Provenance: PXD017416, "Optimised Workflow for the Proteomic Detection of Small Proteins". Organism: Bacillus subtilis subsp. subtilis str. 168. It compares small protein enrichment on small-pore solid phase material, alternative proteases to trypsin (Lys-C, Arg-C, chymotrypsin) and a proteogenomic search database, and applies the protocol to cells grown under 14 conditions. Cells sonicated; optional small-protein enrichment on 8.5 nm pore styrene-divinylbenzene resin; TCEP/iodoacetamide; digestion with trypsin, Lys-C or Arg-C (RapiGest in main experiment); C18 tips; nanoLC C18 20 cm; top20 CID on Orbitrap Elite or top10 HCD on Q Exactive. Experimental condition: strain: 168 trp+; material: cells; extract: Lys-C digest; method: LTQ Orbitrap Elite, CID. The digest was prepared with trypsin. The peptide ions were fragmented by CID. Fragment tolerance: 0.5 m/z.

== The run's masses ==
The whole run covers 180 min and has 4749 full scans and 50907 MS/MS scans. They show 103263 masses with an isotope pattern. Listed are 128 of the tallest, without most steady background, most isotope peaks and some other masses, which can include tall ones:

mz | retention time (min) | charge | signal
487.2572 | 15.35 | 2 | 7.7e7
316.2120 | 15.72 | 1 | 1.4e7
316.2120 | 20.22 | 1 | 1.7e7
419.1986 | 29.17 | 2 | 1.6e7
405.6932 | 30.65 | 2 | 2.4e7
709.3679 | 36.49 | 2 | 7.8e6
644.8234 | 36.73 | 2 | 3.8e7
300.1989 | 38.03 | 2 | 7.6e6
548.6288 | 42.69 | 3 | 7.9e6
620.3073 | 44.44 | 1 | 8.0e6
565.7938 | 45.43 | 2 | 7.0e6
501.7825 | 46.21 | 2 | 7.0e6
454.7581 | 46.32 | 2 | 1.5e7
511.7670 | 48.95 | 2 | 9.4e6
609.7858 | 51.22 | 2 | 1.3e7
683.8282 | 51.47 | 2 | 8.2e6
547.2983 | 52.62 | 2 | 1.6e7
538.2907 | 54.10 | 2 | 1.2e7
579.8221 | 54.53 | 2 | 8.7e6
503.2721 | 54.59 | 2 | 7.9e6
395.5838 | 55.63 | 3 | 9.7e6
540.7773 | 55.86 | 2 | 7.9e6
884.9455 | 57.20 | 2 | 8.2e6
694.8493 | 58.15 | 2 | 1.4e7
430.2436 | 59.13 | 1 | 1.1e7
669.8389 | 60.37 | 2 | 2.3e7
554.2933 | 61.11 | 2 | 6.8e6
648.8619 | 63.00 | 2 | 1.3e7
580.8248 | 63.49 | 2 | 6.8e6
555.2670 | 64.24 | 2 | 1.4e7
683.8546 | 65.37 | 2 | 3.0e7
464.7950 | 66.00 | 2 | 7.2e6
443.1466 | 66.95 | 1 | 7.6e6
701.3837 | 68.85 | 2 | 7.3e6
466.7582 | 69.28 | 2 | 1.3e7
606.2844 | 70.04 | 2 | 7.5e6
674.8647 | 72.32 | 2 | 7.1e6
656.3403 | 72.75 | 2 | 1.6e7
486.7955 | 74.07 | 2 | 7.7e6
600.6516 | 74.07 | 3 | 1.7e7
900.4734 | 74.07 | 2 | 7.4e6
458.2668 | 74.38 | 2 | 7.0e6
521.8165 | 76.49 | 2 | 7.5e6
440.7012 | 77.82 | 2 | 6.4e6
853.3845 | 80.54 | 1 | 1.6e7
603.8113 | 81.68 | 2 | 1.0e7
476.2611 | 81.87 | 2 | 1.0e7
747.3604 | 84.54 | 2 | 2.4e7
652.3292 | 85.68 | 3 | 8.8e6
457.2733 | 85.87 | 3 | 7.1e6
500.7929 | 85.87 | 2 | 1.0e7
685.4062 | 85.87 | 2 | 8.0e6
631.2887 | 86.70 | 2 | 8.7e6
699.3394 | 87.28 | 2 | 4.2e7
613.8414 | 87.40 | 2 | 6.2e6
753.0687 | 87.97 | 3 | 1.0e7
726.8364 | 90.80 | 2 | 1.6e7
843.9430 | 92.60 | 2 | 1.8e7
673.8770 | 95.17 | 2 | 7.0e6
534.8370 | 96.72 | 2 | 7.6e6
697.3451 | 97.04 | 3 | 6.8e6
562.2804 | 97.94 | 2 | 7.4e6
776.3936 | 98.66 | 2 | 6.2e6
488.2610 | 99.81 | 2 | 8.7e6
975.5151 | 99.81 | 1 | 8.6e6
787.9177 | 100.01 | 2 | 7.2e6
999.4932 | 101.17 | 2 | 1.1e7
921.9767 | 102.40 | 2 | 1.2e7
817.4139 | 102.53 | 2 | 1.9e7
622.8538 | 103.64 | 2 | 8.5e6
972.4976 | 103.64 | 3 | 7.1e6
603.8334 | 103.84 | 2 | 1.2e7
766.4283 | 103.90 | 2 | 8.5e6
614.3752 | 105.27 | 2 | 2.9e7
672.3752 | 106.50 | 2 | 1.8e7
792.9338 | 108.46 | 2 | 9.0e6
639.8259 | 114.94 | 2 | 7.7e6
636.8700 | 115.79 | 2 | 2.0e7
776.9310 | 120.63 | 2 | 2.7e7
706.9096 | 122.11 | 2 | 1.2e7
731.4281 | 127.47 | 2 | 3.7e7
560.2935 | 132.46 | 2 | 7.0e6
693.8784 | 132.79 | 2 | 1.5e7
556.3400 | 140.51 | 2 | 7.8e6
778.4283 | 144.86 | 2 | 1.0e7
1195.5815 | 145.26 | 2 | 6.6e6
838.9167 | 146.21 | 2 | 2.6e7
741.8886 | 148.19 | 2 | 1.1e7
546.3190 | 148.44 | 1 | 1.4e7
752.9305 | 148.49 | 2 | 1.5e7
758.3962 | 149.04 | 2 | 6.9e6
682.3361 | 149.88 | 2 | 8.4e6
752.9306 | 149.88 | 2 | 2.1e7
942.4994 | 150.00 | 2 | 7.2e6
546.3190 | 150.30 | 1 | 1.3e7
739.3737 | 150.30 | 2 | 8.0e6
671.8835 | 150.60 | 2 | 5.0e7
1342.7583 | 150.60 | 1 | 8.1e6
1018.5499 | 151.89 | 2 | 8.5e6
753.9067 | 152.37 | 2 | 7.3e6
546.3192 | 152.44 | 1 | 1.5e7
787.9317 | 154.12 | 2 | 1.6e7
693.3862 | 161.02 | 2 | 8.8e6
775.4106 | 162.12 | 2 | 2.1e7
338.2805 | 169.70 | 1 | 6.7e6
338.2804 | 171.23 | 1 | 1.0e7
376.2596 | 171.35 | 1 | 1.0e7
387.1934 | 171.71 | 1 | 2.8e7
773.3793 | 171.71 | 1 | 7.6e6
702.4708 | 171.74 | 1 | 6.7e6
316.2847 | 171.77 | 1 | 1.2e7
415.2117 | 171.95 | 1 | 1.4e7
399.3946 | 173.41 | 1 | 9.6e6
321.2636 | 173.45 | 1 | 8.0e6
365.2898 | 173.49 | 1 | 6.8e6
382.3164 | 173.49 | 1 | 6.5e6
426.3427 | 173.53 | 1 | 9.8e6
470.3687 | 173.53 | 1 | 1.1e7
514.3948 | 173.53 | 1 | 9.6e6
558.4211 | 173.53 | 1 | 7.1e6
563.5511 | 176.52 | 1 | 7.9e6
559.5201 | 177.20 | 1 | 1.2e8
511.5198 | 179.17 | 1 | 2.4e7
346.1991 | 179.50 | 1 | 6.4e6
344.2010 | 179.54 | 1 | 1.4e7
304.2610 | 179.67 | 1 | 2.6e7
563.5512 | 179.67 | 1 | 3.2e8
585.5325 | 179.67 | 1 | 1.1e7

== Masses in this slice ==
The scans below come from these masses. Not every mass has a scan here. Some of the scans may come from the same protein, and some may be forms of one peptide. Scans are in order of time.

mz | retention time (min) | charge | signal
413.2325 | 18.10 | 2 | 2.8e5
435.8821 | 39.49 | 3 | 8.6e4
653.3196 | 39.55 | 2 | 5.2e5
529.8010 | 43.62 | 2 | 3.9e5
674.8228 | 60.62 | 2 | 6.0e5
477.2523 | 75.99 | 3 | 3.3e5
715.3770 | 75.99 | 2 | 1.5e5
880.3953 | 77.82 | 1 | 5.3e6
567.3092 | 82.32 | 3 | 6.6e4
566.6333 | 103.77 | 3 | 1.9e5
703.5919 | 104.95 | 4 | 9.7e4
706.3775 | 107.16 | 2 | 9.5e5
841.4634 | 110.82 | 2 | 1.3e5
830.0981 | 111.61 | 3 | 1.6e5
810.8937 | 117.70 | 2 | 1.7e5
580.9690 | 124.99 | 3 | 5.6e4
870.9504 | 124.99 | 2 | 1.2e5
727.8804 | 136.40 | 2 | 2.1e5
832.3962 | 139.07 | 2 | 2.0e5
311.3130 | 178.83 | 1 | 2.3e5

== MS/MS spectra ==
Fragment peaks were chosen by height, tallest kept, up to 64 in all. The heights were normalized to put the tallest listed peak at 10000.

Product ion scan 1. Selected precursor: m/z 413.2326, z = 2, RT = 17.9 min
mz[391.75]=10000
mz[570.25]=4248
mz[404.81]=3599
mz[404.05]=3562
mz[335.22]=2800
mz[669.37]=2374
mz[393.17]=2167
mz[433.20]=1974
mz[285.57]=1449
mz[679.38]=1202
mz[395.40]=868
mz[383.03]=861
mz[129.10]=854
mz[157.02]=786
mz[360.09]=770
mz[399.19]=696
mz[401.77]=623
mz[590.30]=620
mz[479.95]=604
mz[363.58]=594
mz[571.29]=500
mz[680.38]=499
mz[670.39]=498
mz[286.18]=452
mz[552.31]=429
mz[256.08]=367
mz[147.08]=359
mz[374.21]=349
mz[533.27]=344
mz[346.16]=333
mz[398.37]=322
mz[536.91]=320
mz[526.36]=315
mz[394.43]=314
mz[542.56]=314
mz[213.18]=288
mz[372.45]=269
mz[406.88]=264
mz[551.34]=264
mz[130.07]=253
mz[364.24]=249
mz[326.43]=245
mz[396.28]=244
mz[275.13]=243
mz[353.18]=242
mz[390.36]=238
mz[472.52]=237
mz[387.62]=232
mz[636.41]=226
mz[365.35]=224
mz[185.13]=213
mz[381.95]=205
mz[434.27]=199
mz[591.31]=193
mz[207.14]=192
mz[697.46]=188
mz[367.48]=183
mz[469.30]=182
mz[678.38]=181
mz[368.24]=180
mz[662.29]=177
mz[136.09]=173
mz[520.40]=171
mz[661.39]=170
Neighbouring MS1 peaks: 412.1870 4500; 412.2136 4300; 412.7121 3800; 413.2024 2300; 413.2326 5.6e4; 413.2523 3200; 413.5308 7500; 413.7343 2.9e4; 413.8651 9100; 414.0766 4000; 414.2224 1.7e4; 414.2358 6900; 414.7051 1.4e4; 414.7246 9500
Peaks accounted for:
147.08 → y1
275.13 → y2
346.16 → y3
433.20 → y4
570.25 → y5
285.57 → y5(2+)
669.37 → y6
335.22 → y6(2+)
157.02 → b1
256.08 → b2
393.17 → b3
551.34 → b5
679.38 → b6
552.31 → y5-18
533.27 → b5-18
129.10 → a1 or y1-18
404.05 → precursor-18(2+)
434.27 → y4 isotope
571.29 → y5 isotope
670.39 → y6 isotope
680.38 → b6 isotope
Peptide call: (carb)-IVHSAQK (prob. 0.85); or something else (prob. 0.15)
Source protein: Glycerol kinase (glpK, P18157)

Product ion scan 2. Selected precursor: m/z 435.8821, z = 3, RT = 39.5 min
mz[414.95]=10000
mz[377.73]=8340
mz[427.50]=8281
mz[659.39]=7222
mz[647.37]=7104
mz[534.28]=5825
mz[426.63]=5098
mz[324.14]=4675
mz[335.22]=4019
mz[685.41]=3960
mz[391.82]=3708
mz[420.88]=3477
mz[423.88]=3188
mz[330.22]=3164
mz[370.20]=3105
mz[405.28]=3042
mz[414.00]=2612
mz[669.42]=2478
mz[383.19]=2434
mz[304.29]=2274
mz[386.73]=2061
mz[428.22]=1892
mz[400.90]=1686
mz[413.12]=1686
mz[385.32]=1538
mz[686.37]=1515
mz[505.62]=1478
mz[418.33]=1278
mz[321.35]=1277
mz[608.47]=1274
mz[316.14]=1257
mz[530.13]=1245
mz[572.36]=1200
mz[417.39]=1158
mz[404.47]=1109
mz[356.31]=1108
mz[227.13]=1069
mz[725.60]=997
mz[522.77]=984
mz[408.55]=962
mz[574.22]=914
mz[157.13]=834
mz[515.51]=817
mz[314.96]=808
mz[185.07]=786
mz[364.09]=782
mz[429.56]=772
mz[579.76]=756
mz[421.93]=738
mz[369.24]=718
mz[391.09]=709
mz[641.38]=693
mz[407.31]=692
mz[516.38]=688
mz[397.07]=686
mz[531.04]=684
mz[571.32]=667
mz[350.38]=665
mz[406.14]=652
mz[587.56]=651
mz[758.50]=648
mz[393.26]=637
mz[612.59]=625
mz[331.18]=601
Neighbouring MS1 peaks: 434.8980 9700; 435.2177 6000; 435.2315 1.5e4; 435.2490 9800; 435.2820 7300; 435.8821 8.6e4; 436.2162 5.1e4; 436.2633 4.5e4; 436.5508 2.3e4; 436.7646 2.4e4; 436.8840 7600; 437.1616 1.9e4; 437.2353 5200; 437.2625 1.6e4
Peaks accounted for:
405.28 → y3
534.28 → y4
647.37 → y5
324.14 → y5(2+)
304.29 → b2
659.39 → b5
330.22 → b5(2+)
386.73 → b6(2+)
641.38 → b5-18
321.35 → b5-18(2+)
571.32 → b9-18(2+)
406.14 → y3 isotope
Peptide call: RFEPELEEEK (prob. 0.99)
Source protein: Glycerol kinase (glpK, P18157)

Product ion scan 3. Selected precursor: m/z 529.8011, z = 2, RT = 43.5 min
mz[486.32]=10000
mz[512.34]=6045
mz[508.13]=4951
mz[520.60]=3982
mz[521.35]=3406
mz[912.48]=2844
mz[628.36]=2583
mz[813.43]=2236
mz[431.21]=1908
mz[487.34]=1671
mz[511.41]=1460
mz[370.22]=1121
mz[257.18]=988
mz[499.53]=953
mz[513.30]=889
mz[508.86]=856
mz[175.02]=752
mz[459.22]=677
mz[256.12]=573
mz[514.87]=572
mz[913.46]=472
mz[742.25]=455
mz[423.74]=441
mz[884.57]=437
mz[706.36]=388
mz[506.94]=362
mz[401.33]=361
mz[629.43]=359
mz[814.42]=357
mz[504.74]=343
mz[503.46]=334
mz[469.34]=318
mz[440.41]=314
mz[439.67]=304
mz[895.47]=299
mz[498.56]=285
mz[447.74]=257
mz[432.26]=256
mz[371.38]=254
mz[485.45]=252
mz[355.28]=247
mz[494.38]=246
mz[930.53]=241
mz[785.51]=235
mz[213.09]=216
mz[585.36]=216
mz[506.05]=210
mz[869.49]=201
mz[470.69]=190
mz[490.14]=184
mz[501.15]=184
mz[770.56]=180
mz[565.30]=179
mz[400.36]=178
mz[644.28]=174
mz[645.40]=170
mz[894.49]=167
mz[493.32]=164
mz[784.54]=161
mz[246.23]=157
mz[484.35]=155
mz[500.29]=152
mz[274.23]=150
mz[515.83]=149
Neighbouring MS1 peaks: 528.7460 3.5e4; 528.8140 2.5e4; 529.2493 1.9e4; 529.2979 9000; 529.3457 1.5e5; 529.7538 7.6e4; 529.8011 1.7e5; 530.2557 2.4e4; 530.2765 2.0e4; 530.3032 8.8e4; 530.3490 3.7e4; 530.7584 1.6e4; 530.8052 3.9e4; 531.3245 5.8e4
Peaks accounted for:
431.21 → y5
401.33 → y8(2+)
513.30 → b4
628.36 → b5
742.25 → b7
813.43 → b8
912.48 → b9
894.49 → b9-18
895.47 → b9-17
520.60 → precursor-18(2+)
432.26 → y5 isotope
629.43 → b5 isotope
814.42 → b8 isotope
913.46 → b9 isotope
Peptide call: (carb)-TLRVDGGAVK (prob. 0.80); or something else (prob. 0.20)
Source protein: Glycerol kinase (glpK, P18157), if the peptide is right

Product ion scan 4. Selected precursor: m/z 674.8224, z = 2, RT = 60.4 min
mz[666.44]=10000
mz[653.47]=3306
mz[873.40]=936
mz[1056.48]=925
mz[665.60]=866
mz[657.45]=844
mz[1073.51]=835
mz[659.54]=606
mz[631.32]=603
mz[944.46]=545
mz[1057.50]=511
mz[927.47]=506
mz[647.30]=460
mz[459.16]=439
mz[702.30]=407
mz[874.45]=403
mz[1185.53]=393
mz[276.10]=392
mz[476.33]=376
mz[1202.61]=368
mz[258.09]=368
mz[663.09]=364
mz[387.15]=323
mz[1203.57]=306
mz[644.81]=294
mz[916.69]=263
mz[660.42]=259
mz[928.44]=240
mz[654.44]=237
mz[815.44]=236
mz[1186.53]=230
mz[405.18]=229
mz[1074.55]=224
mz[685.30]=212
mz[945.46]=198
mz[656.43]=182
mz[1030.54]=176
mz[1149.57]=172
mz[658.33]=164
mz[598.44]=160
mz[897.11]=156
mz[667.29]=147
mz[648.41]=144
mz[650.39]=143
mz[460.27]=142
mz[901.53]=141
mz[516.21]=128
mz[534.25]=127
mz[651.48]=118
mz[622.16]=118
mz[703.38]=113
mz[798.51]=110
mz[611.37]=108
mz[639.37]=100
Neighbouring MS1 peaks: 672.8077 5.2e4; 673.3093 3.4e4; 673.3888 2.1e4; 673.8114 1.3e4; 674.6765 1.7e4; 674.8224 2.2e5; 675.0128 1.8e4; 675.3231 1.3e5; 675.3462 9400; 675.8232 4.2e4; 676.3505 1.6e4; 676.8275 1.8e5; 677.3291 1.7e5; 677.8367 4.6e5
Relative to scan 2, the neutral mass is about 43.01 Da heavier. Shared peaks include scan 2's y3, y4 and y5. Moved by the same mass: scan 2's b5 to 702.30.
Peaks accounted for:
276.10 → y2
405.18 → y3
534.25 → y4
647.30 → y5
873.40 → y7
476.33 → b3
702.30 → b5
815.44 → b6
944.46 → b7
1073.51 → b8
1202.61 → b9
258.09 → y2-18
387.15 → y3-18
459.16 → b3-17
685.30 → b5-17
927.47 → b7-17
1056.48 → b8-17
1185.53 → b9-17
665.60 → precursor-18(2+)
460.27 → b3-17 isotope
648.41 → y5 isotope
703.38 → b5 isotope
874.45 → y7 isotope
928.44 → b7-17 isotope
945.46 → b7 isotope
1057.50 → b8-17 isotope
1074.55 → b8 isotope
1186.53 → b9-17 isotope
1203.57 → b9 isotope
Peptide call: (carb)-RFEPELEEEK (prob. 0.90)
Source protein: Glycerol kinase (glpK, P18157)

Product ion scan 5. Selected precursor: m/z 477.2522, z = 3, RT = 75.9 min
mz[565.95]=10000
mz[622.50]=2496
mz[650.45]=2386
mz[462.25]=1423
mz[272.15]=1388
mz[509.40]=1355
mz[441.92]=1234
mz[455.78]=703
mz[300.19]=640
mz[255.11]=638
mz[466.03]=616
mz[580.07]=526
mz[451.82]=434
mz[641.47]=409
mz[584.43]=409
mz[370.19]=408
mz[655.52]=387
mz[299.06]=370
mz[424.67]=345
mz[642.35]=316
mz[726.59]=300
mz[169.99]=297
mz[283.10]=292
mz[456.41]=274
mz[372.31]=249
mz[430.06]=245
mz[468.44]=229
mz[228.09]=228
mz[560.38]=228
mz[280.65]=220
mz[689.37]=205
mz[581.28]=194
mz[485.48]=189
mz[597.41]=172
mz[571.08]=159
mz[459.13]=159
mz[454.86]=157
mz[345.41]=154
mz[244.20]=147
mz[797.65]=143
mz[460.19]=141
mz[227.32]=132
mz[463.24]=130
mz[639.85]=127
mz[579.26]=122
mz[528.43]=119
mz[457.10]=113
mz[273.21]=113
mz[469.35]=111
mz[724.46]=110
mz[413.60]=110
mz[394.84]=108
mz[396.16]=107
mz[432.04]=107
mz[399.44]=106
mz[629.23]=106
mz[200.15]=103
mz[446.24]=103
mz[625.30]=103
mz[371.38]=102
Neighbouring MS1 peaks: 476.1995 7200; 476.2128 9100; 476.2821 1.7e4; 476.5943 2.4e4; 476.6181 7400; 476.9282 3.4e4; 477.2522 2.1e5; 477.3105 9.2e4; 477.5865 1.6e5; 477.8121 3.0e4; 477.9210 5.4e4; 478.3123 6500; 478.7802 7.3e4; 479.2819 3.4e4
Peaks accounted for:
560.38 → y5
280.65 → y5(2+)
689.37 → y6
451.82 → y8(2+)
509.40 → y9(2+)
565.95 → y10(2+)
622.50 → y11(2+)
300.19 → b2
272.15 → a2
Peptide call: WILDNVEGAREK (prob. 0.99)
Source protein: Glycerol kinase (glpK, P18157)

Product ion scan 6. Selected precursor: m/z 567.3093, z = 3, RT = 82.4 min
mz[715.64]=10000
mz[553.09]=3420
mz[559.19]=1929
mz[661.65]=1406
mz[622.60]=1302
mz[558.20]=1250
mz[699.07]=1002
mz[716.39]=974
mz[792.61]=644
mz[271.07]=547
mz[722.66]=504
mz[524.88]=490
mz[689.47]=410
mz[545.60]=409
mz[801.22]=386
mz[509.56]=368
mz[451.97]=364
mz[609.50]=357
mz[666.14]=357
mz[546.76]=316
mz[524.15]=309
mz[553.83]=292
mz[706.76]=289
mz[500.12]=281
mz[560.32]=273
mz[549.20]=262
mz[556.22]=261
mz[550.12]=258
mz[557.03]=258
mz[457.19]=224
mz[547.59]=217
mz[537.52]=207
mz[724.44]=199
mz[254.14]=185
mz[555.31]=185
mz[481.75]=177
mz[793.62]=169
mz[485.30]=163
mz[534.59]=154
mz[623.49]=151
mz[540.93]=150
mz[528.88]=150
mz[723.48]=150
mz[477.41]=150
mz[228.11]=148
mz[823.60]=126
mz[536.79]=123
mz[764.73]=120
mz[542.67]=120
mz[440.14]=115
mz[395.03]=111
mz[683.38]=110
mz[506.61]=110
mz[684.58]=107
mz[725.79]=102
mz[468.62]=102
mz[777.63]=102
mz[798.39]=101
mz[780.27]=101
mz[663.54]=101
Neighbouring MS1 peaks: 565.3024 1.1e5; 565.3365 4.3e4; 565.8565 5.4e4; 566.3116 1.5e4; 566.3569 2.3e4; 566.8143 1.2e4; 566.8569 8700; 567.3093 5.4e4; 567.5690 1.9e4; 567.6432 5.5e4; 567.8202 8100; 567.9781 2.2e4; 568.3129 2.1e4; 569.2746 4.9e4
Relative to scan 5, the neutral mass is about 270.17 Da heavier. The peaks in common include that scan's y6, y8(2+) and y11(2+).
Peaks accounted for:
689.47 → y6
451.97 → y8(2+)
622.60 → y11(2+)
715.64 → y12(2+)
271.07 → b2
457.19 → b3
Peptide call: (carb)-VKWILDNVEGAREK (prob. 0.60); or VK(carb)WILDNVEGAREK (prob. 0.25)
The doubt is over which residue is modified.
Source protein: Glycerol kinase (glpK, P18157)

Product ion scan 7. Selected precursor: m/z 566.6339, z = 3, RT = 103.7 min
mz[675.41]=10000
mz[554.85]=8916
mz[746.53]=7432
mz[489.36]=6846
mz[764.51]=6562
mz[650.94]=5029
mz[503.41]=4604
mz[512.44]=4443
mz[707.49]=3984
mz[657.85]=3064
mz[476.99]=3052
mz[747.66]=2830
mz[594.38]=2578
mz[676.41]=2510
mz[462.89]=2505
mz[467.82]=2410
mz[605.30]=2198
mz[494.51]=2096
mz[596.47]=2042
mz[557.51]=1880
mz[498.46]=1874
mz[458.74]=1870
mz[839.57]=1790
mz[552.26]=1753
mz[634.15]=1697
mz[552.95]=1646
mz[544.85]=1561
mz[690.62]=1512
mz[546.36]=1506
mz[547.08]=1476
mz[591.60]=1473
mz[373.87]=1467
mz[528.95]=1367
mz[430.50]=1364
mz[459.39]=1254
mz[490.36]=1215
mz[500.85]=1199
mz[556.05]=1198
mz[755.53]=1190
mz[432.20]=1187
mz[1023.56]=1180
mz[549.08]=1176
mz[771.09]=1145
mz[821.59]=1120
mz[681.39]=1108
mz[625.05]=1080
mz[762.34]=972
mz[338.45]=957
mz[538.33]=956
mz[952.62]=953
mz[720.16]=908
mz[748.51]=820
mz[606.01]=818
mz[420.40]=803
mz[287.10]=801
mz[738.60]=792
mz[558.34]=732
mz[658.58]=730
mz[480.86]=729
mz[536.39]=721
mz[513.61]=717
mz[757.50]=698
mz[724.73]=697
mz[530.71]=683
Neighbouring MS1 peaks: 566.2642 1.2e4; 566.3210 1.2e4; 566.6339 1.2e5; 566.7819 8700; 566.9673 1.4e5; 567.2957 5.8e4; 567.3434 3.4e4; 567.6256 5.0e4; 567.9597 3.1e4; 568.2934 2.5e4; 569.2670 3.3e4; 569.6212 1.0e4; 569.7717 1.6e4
Peaks accounted for:
432.20 → y4
489.36 → y5
675.41 → y6
338.45 → y6(2+)
746.53 → y7
373.87 → y7(2+)
430.50 → y8(2+)
480.86 → y9(2+)
738.60 → b7
839.57 → b8
420.40 → b8(2+)
952.62 → b9
476.99 → b9(2+)
1023.56 → b10
512.44 → b10(2+)
605.30 → b11(2+)
634.15 → b12(2+)
690.62 → b13(2+)
658.58 → y6-17
503.41 → b10-18(2+)
625.05 → b12-18(2+)
490.36 → y5 isotope
676.41 → y6 isotope
747.66 → y7 isotope
Peptide call: SEHGLLTTIAWGIDGK (prob. 0.99)
Source protein: Glycerol kinase (glpK, P18157)

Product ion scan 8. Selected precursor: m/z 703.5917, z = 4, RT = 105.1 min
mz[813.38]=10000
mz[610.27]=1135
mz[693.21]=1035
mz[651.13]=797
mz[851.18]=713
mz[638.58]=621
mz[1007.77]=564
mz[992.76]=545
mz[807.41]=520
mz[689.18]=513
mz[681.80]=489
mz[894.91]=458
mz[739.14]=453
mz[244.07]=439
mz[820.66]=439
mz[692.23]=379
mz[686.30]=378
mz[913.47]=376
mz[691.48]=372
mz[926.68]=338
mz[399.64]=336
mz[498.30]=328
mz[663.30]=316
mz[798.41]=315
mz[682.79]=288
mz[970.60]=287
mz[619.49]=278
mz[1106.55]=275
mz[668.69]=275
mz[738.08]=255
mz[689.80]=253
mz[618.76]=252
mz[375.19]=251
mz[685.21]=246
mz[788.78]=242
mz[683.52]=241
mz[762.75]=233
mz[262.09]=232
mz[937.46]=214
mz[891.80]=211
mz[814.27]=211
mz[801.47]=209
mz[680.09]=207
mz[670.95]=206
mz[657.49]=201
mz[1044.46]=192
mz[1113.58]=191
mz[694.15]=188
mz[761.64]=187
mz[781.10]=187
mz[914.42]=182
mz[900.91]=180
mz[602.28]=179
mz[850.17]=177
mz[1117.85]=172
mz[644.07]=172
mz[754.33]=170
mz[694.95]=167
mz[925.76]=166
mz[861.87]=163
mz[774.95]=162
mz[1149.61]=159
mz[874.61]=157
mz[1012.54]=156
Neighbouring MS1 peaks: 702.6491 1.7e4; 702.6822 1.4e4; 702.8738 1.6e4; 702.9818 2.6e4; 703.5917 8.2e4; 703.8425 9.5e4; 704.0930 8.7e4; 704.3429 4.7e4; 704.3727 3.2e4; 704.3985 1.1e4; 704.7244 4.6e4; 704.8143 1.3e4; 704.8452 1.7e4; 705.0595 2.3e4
Peaks accounted for:
498.30 → y4
798.41 → y6
913.47 → y7
739.14 → y12(2+)
992.76 → y17(2+)
813.38 → y21(3+)
262.09 → b2
375.19 → b3
244.07 → b2-18
610.27 → b11-18(2+) or b11-17(2+)
914.42 → y7 isotope
Peptide call: (carb)-SMLPEVKPSSHVYAETVDYHFFGK (prob. 0.85); or something else (prob. 0.15)
Source protein: Glycerol kinase (glpK, P18157)

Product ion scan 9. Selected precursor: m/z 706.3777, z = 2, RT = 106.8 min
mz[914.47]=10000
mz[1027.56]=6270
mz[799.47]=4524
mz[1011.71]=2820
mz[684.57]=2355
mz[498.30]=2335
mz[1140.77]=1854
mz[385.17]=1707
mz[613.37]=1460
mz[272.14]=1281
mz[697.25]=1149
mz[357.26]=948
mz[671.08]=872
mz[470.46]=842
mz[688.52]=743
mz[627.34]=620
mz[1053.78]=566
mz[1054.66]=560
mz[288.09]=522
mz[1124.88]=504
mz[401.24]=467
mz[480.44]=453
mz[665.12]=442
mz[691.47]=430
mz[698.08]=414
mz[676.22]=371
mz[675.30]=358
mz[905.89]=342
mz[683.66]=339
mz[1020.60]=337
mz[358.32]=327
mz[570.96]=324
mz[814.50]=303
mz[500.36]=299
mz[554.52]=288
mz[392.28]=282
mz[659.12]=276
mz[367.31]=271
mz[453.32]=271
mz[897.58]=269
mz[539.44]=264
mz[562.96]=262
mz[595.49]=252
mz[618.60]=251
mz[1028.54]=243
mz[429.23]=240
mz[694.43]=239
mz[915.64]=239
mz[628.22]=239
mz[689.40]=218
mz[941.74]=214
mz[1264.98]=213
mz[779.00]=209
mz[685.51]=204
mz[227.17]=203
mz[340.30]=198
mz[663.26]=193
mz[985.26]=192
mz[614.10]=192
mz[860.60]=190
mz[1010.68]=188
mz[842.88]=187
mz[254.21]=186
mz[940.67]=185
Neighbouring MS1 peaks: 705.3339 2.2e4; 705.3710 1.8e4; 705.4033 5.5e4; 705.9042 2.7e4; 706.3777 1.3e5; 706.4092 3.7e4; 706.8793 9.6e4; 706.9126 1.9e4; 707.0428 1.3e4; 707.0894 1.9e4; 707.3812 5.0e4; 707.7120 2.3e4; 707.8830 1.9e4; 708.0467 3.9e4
Peaks accounted for:
392.28 → y4
539.44 → y5
799.47 → y7
914.47 → y8
1027.56 → y9
1140.77 → y10
570.96 → y10(2+)
627.34 → y11(2+)
272.14 → b3
385.17 → b4
498.30 → b5
613.37 → b6
1020.60 → b9
288.09 → y3-17
254.21 → b3-18
367.31 → b4-18
480.44 → b5-18
595.49 → b6-18
357.26 → a4
470.46 → a5
697.25 → precursor-18(2+)
915.64 → y8 isotope
1028.54 → y9 isotope
Peptide call: TGLLIDPYFSGTK (prob. 0.99)
Source protein: Glycerol kinase (glpK, P18157)

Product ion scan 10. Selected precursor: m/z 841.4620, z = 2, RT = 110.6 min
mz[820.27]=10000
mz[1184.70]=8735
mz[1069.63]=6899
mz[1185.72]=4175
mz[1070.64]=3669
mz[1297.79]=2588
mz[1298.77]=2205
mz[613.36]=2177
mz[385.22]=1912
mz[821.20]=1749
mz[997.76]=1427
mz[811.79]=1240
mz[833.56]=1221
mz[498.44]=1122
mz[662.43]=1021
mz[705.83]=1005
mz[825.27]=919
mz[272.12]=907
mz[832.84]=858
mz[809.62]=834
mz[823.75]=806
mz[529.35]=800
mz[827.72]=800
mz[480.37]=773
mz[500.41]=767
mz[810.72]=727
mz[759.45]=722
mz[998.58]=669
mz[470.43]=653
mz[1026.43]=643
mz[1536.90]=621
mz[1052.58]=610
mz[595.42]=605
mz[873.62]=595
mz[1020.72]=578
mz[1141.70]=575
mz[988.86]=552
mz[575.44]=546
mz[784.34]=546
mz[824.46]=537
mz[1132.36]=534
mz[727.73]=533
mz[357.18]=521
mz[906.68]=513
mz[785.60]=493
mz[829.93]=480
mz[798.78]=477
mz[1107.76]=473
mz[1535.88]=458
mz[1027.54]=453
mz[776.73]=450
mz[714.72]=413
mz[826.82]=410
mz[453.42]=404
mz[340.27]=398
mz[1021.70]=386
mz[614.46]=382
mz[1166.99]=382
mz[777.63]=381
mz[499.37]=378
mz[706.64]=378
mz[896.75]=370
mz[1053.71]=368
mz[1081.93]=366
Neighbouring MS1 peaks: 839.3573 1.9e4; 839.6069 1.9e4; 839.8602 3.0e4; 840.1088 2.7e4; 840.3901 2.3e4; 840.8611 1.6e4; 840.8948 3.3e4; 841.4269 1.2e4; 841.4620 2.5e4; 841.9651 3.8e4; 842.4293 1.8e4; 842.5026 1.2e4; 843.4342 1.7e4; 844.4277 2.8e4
Against scan 9, this peptide measures about 270.17 Da heavier. Shared peaks include scan 9's b3, b4, b5, b6 and b9. Moved by the same mass: that scan's y4 to 662.43 (y6 here), y5 to 809.62 (y7 here), y7 to 1069.63 (y9 here), y8 to 1184.70 (y10 here), y9 to 1297.79 (y11 here).
Peaks accounted for:
575.44 → y5
662.43 → y6
809.62 → y7
1069.63 → y9
1184.70 → y10
1297.79 → y11
705.83 → y12(2+)
272.12 → b3
385.22 → b4
498.44 → b5
613.36 → b6
873.62 → b8
1020.72 → b9
1107.76 → b10
1535.88 → b14
500.41 → y4-18
1052.58 → y9-17
480.37 → b5-18
595.42 → b6-18
357.18 → a4
470.43 → a5
832.84 → precursor-18(2+)
499.37 → b5 isotope
614.46 → b6 isotope
1021.70 → b9 isotope
1053.71 → y9-17 isotope
1070.64 → y9 isotope
1185.72 → y10 isotope
1298.77 → y11 isotope
Peptide call: TGLLIDPYFSGTK(carb)VK (prob. 0.85); or something else (prob. 0.15)
Source protein: Glycerol kinase (glpK, P18157)

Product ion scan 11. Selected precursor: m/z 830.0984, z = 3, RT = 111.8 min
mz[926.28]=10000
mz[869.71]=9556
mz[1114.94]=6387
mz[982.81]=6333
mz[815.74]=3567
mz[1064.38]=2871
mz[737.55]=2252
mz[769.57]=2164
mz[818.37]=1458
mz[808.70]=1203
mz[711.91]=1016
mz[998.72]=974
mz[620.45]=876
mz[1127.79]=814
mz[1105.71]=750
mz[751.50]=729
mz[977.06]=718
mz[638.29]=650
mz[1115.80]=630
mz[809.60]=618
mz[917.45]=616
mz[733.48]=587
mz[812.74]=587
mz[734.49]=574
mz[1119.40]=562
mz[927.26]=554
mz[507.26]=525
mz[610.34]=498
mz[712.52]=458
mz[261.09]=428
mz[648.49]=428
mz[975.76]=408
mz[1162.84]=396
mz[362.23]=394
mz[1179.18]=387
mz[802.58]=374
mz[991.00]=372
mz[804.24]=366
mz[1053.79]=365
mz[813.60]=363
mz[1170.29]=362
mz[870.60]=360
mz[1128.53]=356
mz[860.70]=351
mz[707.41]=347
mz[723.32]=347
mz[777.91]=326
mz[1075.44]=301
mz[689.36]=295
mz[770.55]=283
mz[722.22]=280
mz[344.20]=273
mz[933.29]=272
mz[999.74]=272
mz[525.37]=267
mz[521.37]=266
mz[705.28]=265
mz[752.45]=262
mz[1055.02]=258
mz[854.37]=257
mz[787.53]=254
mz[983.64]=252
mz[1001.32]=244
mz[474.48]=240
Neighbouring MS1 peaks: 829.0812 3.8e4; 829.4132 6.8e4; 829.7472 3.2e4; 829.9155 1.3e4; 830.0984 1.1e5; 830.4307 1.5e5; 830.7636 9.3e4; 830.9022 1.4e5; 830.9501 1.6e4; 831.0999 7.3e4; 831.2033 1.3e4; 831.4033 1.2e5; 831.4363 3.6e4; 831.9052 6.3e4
Peaks accounted for:
521.37 → y4
711.91 → y13(2+)
769.57 → y14(2+)
869.71 → y16(2+)
926.28 → y17(2+)
982.81 → y18(2+)
1064.38 → y19(2+)
1179.18 → y21(2+)
362.23 → b3
638.29 → b5
751.50 → b6
737.55 → y20-18(3+)
620.45 → b5-18
1114.94 → y20(2+) or b20(2+)
752.45 → b6 isotope
Peptide call: METYILSLDQGTTSSRAILFNK (prob. 0.99)
Source protein: Glycerol kinase (glpK, P18157)

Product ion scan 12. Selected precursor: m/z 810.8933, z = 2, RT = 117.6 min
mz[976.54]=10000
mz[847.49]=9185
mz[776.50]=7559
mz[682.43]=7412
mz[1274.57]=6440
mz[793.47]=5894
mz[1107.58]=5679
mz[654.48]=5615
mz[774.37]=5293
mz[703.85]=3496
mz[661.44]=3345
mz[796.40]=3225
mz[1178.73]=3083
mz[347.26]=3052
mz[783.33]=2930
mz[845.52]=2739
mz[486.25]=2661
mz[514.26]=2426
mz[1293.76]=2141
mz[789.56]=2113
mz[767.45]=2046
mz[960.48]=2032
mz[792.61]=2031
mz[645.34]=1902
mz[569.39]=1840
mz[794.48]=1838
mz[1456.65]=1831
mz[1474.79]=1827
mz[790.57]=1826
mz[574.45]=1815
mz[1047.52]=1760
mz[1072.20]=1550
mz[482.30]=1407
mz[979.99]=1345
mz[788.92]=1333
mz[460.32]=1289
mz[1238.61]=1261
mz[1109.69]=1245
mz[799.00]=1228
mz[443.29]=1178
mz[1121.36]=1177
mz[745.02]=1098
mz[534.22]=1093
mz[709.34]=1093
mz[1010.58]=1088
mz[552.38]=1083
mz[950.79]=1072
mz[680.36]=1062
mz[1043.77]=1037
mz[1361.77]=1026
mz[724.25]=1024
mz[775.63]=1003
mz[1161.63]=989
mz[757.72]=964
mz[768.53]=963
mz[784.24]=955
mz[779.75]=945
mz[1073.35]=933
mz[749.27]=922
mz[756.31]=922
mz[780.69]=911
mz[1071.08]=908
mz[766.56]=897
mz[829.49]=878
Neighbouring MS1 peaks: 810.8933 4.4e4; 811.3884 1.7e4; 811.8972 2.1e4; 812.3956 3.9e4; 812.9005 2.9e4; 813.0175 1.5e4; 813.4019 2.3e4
Peaks accounted for:
347.26 → y3
460.32 → y4
574.45 → y5
661.44 → y6
776.50 → y7
847.49 → y8
976.54 → y9
1107.58 → y10
1178.73 → y11
1293.76 → y12
703.85 → y13(2+)
443.29 → b4
514.26 → b5
645.34 → b6
774.37 → b7
845.52 → b8
960.48 → b9
1047.52 → b10
1274.57 → b12
1361.77 → b13
1474.79 → b14
829.49 → y8-18
756.31 → b7-18
1456.65 → b14-18
486.25 → a5
1161.63 → y11-17 or b11
Peptide call: DVLDAMEADSNISLK (prob. 0.99)
Source protein: Glycerol kinase (glpK, P18157)

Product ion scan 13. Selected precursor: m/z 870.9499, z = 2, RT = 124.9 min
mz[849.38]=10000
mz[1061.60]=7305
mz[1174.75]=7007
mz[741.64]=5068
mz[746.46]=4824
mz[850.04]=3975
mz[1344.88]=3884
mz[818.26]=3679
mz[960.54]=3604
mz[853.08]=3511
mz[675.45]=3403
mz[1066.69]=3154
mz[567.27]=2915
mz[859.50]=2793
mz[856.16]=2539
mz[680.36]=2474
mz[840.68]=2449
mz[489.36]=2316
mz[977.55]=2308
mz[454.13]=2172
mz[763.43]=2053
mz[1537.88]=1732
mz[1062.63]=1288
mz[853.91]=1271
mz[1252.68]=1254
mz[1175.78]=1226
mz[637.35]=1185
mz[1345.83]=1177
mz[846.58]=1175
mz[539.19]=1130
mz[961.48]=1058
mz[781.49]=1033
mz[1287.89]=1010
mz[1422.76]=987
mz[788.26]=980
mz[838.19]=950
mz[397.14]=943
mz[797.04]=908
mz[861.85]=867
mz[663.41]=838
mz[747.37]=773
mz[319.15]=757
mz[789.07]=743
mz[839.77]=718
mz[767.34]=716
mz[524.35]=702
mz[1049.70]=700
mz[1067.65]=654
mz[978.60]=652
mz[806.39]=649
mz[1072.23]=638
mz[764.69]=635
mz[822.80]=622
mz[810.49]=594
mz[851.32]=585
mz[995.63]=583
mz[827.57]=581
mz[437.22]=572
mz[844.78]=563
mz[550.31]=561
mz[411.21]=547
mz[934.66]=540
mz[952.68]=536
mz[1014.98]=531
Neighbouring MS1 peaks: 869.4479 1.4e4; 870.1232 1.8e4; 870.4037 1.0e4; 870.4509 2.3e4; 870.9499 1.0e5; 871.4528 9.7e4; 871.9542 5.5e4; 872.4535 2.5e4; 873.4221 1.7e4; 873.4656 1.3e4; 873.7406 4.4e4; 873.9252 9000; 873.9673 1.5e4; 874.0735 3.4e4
Relative to scan 7, this peptide measures about 43.01 Da heavier. The peaks in common include scan 7's y5, y6 and y7. Shifted by that mass: scan 7's b7 to 781.49, b9 to 995.63, b10 to 1066.69.
Peaks accounted for:
319.15 → y3
489.36 → y5
675.45 → y6
746.46 → y7
859.50 → y8
960.54 → y9
1061.60 → y10
1174.75 → y11
1287.89 → y12
1344.88 → y13
741.64 → y14(2+)
397.14 → b3
454.13 → b4
567.27 → b5
680.36 → b6
781.49 → b7
995.63 → b9
1066.69 → b10
1252.68 → b11
1422.76 → b13
1537.88 → b14
797.04 → y15-18(2+)
437.22 → b4-17
550.31 → b5-17
663.41 → b6-17
763.43 → b7-18
977.55 → b9-18
861.85 → precursor-18(2+)
747.37 → y7 isotope
961.48 → y9 isotope
978.60 → b9-18 isotope
1062.63 → y10 isotope
1067.65 → b10 isotope
1175.78 → y11 isotope
1345.83 → y13 isotope
Peptide call: (carb)-SEHGLLTTIAWGIDGK (prob. 0.75); or something else (prob. 0.25)
Source protein: Glycerol kinase (glpK, P18157), if the peptide is right

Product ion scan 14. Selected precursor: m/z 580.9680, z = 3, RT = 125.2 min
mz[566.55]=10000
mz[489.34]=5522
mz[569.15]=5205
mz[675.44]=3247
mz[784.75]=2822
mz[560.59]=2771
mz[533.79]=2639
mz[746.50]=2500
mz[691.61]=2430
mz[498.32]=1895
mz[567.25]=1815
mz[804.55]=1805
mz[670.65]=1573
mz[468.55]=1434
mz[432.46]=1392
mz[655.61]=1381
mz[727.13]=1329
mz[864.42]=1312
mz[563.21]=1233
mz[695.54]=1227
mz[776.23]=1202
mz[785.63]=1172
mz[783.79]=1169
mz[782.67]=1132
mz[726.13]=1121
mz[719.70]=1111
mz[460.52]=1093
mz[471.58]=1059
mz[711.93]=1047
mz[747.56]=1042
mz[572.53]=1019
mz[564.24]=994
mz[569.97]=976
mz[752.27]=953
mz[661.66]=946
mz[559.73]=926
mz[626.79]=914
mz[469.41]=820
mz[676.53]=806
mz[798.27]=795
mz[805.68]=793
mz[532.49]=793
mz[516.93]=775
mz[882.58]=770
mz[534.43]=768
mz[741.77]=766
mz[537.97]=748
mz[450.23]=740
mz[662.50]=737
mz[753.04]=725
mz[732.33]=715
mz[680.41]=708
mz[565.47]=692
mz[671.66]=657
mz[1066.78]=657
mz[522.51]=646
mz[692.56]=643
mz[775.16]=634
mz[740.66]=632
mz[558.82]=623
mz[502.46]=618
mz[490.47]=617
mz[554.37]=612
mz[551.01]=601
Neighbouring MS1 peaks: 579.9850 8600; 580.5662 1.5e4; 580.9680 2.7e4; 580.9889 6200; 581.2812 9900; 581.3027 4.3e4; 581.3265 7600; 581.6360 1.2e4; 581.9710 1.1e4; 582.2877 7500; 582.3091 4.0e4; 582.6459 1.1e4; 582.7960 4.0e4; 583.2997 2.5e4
Against scan 7, this peptide measures about 43.00 Da heavier. Recurring here: that scan's y4, y5, y6 and y7. Shifted by that mass, divided by the ion's charge: scan 7's b8 to 882.58, b9(2+) to 498.32, b10 to 1066.78, b10(2+) to 533.79, b12(2+) to 655.61.
Peaks accounted for:
432.46 → y4
489.34 → y5
675.44 → y6
746.50 → y7
567.25 → b5
680.41 → b6
882.58 → b8
498.32 → b9(2+)
1066.78 → b10
533.79 → b10(2+)
655.61 → b12(2+)
711.93 → b13(2+)
490.47 → y5 isotope
676.53 → y6 isotope
747.56 → y7 isotope
Peptide call: (carb)-SEHGLLTTIAWGIDGK (prob. 0.80); or something else (prob. 0.20)
Source protein: Glycerol kinase (glpK, P18157), if the peptide is right

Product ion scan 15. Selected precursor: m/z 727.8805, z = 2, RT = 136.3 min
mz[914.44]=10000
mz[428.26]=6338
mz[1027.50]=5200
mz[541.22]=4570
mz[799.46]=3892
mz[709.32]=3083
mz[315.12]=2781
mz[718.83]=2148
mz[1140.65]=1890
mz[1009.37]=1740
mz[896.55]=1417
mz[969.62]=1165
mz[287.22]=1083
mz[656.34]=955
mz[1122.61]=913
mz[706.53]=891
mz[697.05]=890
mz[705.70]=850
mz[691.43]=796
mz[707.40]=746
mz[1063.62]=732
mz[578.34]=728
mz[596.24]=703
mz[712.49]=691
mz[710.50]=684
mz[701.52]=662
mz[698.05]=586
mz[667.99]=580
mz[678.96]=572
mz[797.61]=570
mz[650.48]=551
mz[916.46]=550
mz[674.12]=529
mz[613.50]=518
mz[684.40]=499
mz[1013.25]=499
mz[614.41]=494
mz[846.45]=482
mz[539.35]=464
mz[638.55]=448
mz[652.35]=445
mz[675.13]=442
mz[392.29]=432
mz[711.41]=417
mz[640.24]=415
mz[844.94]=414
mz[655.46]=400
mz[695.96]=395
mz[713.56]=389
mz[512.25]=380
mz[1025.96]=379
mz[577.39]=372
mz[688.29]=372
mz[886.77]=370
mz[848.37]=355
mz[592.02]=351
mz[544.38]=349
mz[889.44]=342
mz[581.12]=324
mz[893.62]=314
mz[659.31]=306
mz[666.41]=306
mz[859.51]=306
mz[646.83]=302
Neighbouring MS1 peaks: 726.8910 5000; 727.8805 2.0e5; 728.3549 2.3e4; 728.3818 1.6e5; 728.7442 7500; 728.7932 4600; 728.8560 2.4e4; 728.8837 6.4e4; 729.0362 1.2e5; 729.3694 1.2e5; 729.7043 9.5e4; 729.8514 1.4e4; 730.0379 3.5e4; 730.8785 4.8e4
Relative to scan 9, the neutral mass is about 43.01 Da heavier. Recurring here: scan 9's y4, y5, y7, y8, y9 and y10. Moved by the same mass: scan 9's b3 to 315.12, b4 to 428.26, b5 to 541.22, b6 to 656.34, b9 to 1063.62.
Peaks accounted for:
392.29 → y4
539.35 → y5
799.46 → y7
914.44 → y8
1027.50 → y9
1140.65 → y10
315.12 → b3
428.26 → b4
541.22 → b5
656.34 → b6
916.46 → b8
1063.62 → b9
684.40 → y6-18
287.22 → a3 or y3-18
1122.61 → y10-18 or a10
718.83 → precursor-18(2+)
Peptide call: (carb)-TGLLIDPYFSGTK (prob. 0.90)
Source protein: Glycerol kinase (glpK, P18157)

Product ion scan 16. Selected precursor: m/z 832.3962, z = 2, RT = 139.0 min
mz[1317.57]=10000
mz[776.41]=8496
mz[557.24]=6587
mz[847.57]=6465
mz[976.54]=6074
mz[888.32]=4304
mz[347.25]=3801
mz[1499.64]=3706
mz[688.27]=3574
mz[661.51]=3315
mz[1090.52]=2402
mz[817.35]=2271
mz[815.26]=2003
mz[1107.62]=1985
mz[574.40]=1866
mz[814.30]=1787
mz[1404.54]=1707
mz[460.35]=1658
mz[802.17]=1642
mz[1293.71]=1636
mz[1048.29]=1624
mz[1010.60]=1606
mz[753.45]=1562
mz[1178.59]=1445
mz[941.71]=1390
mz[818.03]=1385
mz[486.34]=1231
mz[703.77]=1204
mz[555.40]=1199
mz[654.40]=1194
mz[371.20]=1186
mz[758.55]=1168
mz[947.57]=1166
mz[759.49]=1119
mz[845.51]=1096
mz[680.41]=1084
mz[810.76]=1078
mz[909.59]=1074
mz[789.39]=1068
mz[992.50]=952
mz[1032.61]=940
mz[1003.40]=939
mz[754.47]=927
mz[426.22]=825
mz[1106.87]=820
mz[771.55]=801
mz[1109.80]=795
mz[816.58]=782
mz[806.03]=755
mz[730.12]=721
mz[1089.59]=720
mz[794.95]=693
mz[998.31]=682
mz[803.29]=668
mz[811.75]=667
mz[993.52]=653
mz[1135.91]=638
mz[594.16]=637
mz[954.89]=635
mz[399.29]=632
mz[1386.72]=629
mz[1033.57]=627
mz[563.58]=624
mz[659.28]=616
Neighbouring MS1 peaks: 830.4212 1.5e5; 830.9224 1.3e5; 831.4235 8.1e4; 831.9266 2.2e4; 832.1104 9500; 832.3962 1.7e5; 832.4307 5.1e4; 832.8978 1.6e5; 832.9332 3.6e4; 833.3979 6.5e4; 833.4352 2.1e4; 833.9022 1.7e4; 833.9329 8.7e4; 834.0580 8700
Compared with scan 12, the neutral mass is about 43.01 Da heavier. Shared peaks include that scan's y6, y7, y8, y9, y10, y11, y12 and y13(2+). Shifted by that mass: scan 12's b4 to 486.34, b5 to 557.24, b6 to 688.27, b7 to 817.35, b8 to 888.32.
Peaks accounted for:
347.25 → y3
460.35 → y4
574.40 → y5
661.51 → y6
776.41 → y7
847.57 → y8
976.54 → y9
1107.62 → y10
1178.59 → y11
1293.71 → y12
703.77 → y13(2+)
753.45 → y14(2+)
371.20 → b3
486.34 → b4
557.24 → b5
688.27 → b6
817.35 → b7
888.32 → b8
1003.40 → b9
1317.57 → b12
1404.54 → b13
1089.59 → y10-18
1386.72 → b13-18
1499.64 → b14-18
789.39 → a7
1090.52 → b10 or y10-17
Peptide call: (carb)-DVLDAMEADSNISLK (prob. 0.90)
Source protein: Glycerol kinase (glpK, P18157)

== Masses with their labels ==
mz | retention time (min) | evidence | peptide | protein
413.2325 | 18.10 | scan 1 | (carb)-IVHSAQK | glpK
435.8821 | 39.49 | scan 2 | RFEPELEEEK | glpK
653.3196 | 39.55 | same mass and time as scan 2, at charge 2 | RFEPELEEEK | glpK
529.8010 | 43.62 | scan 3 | (carb)-TLRVDGGAVK (uncertain) | glpK, if the peptide is right
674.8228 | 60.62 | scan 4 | (carb)-RFEPELEEEK | glpK
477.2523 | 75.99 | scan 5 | WILDNVEGAREK | glpK
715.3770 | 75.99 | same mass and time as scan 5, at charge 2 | WILDNVEGAREK | glpK
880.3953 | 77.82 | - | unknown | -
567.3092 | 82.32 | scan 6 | (carb)-VKWILDNVEGAREK (site uncertain) | glpK
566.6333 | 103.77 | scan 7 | SEHGLLTTIAWGIDGK | glpK
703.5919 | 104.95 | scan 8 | (carb)-SMLPEVKPSSHVYAETVDYHFFGK | glpK
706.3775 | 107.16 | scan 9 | TGLLIDPYFSGTK | glpK
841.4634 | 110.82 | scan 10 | TGLLIDPYFSGTK(carb)VK | glpK
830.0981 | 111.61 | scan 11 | METYILSLDQGTTSSRAILFNK | glpK
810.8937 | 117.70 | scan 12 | DVLDAMEADSNISLK | glpK
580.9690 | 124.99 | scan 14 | (carb)-SEHGLLTTIAWGIDGK (uncertain) | glpK, if the peptide is right
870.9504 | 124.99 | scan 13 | (carb)-SEHGLLTTIAWGIDGK (uncertain) | glpK, if the peptide is right
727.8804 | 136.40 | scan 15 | (carb)-TGLLIDPYFSGTK | glpK
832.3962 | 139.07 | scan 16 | (carb)-DVLDAMEADSNISLK | glpK
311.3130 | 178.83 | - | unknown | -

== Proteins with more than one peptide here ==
- Scans 1, 2, 4, 5, 6, 7, 8, 9, 10, 11, 12, 15 and 16: 10 peptides of Glycerol kinase (glpK, P18157). These scans cover residues 1-22, 26-32, 127-153, 211-234, 281-296, 389-403 and 468-477 of its 496 residues. Scans 3, 13 and 14 may belong here too.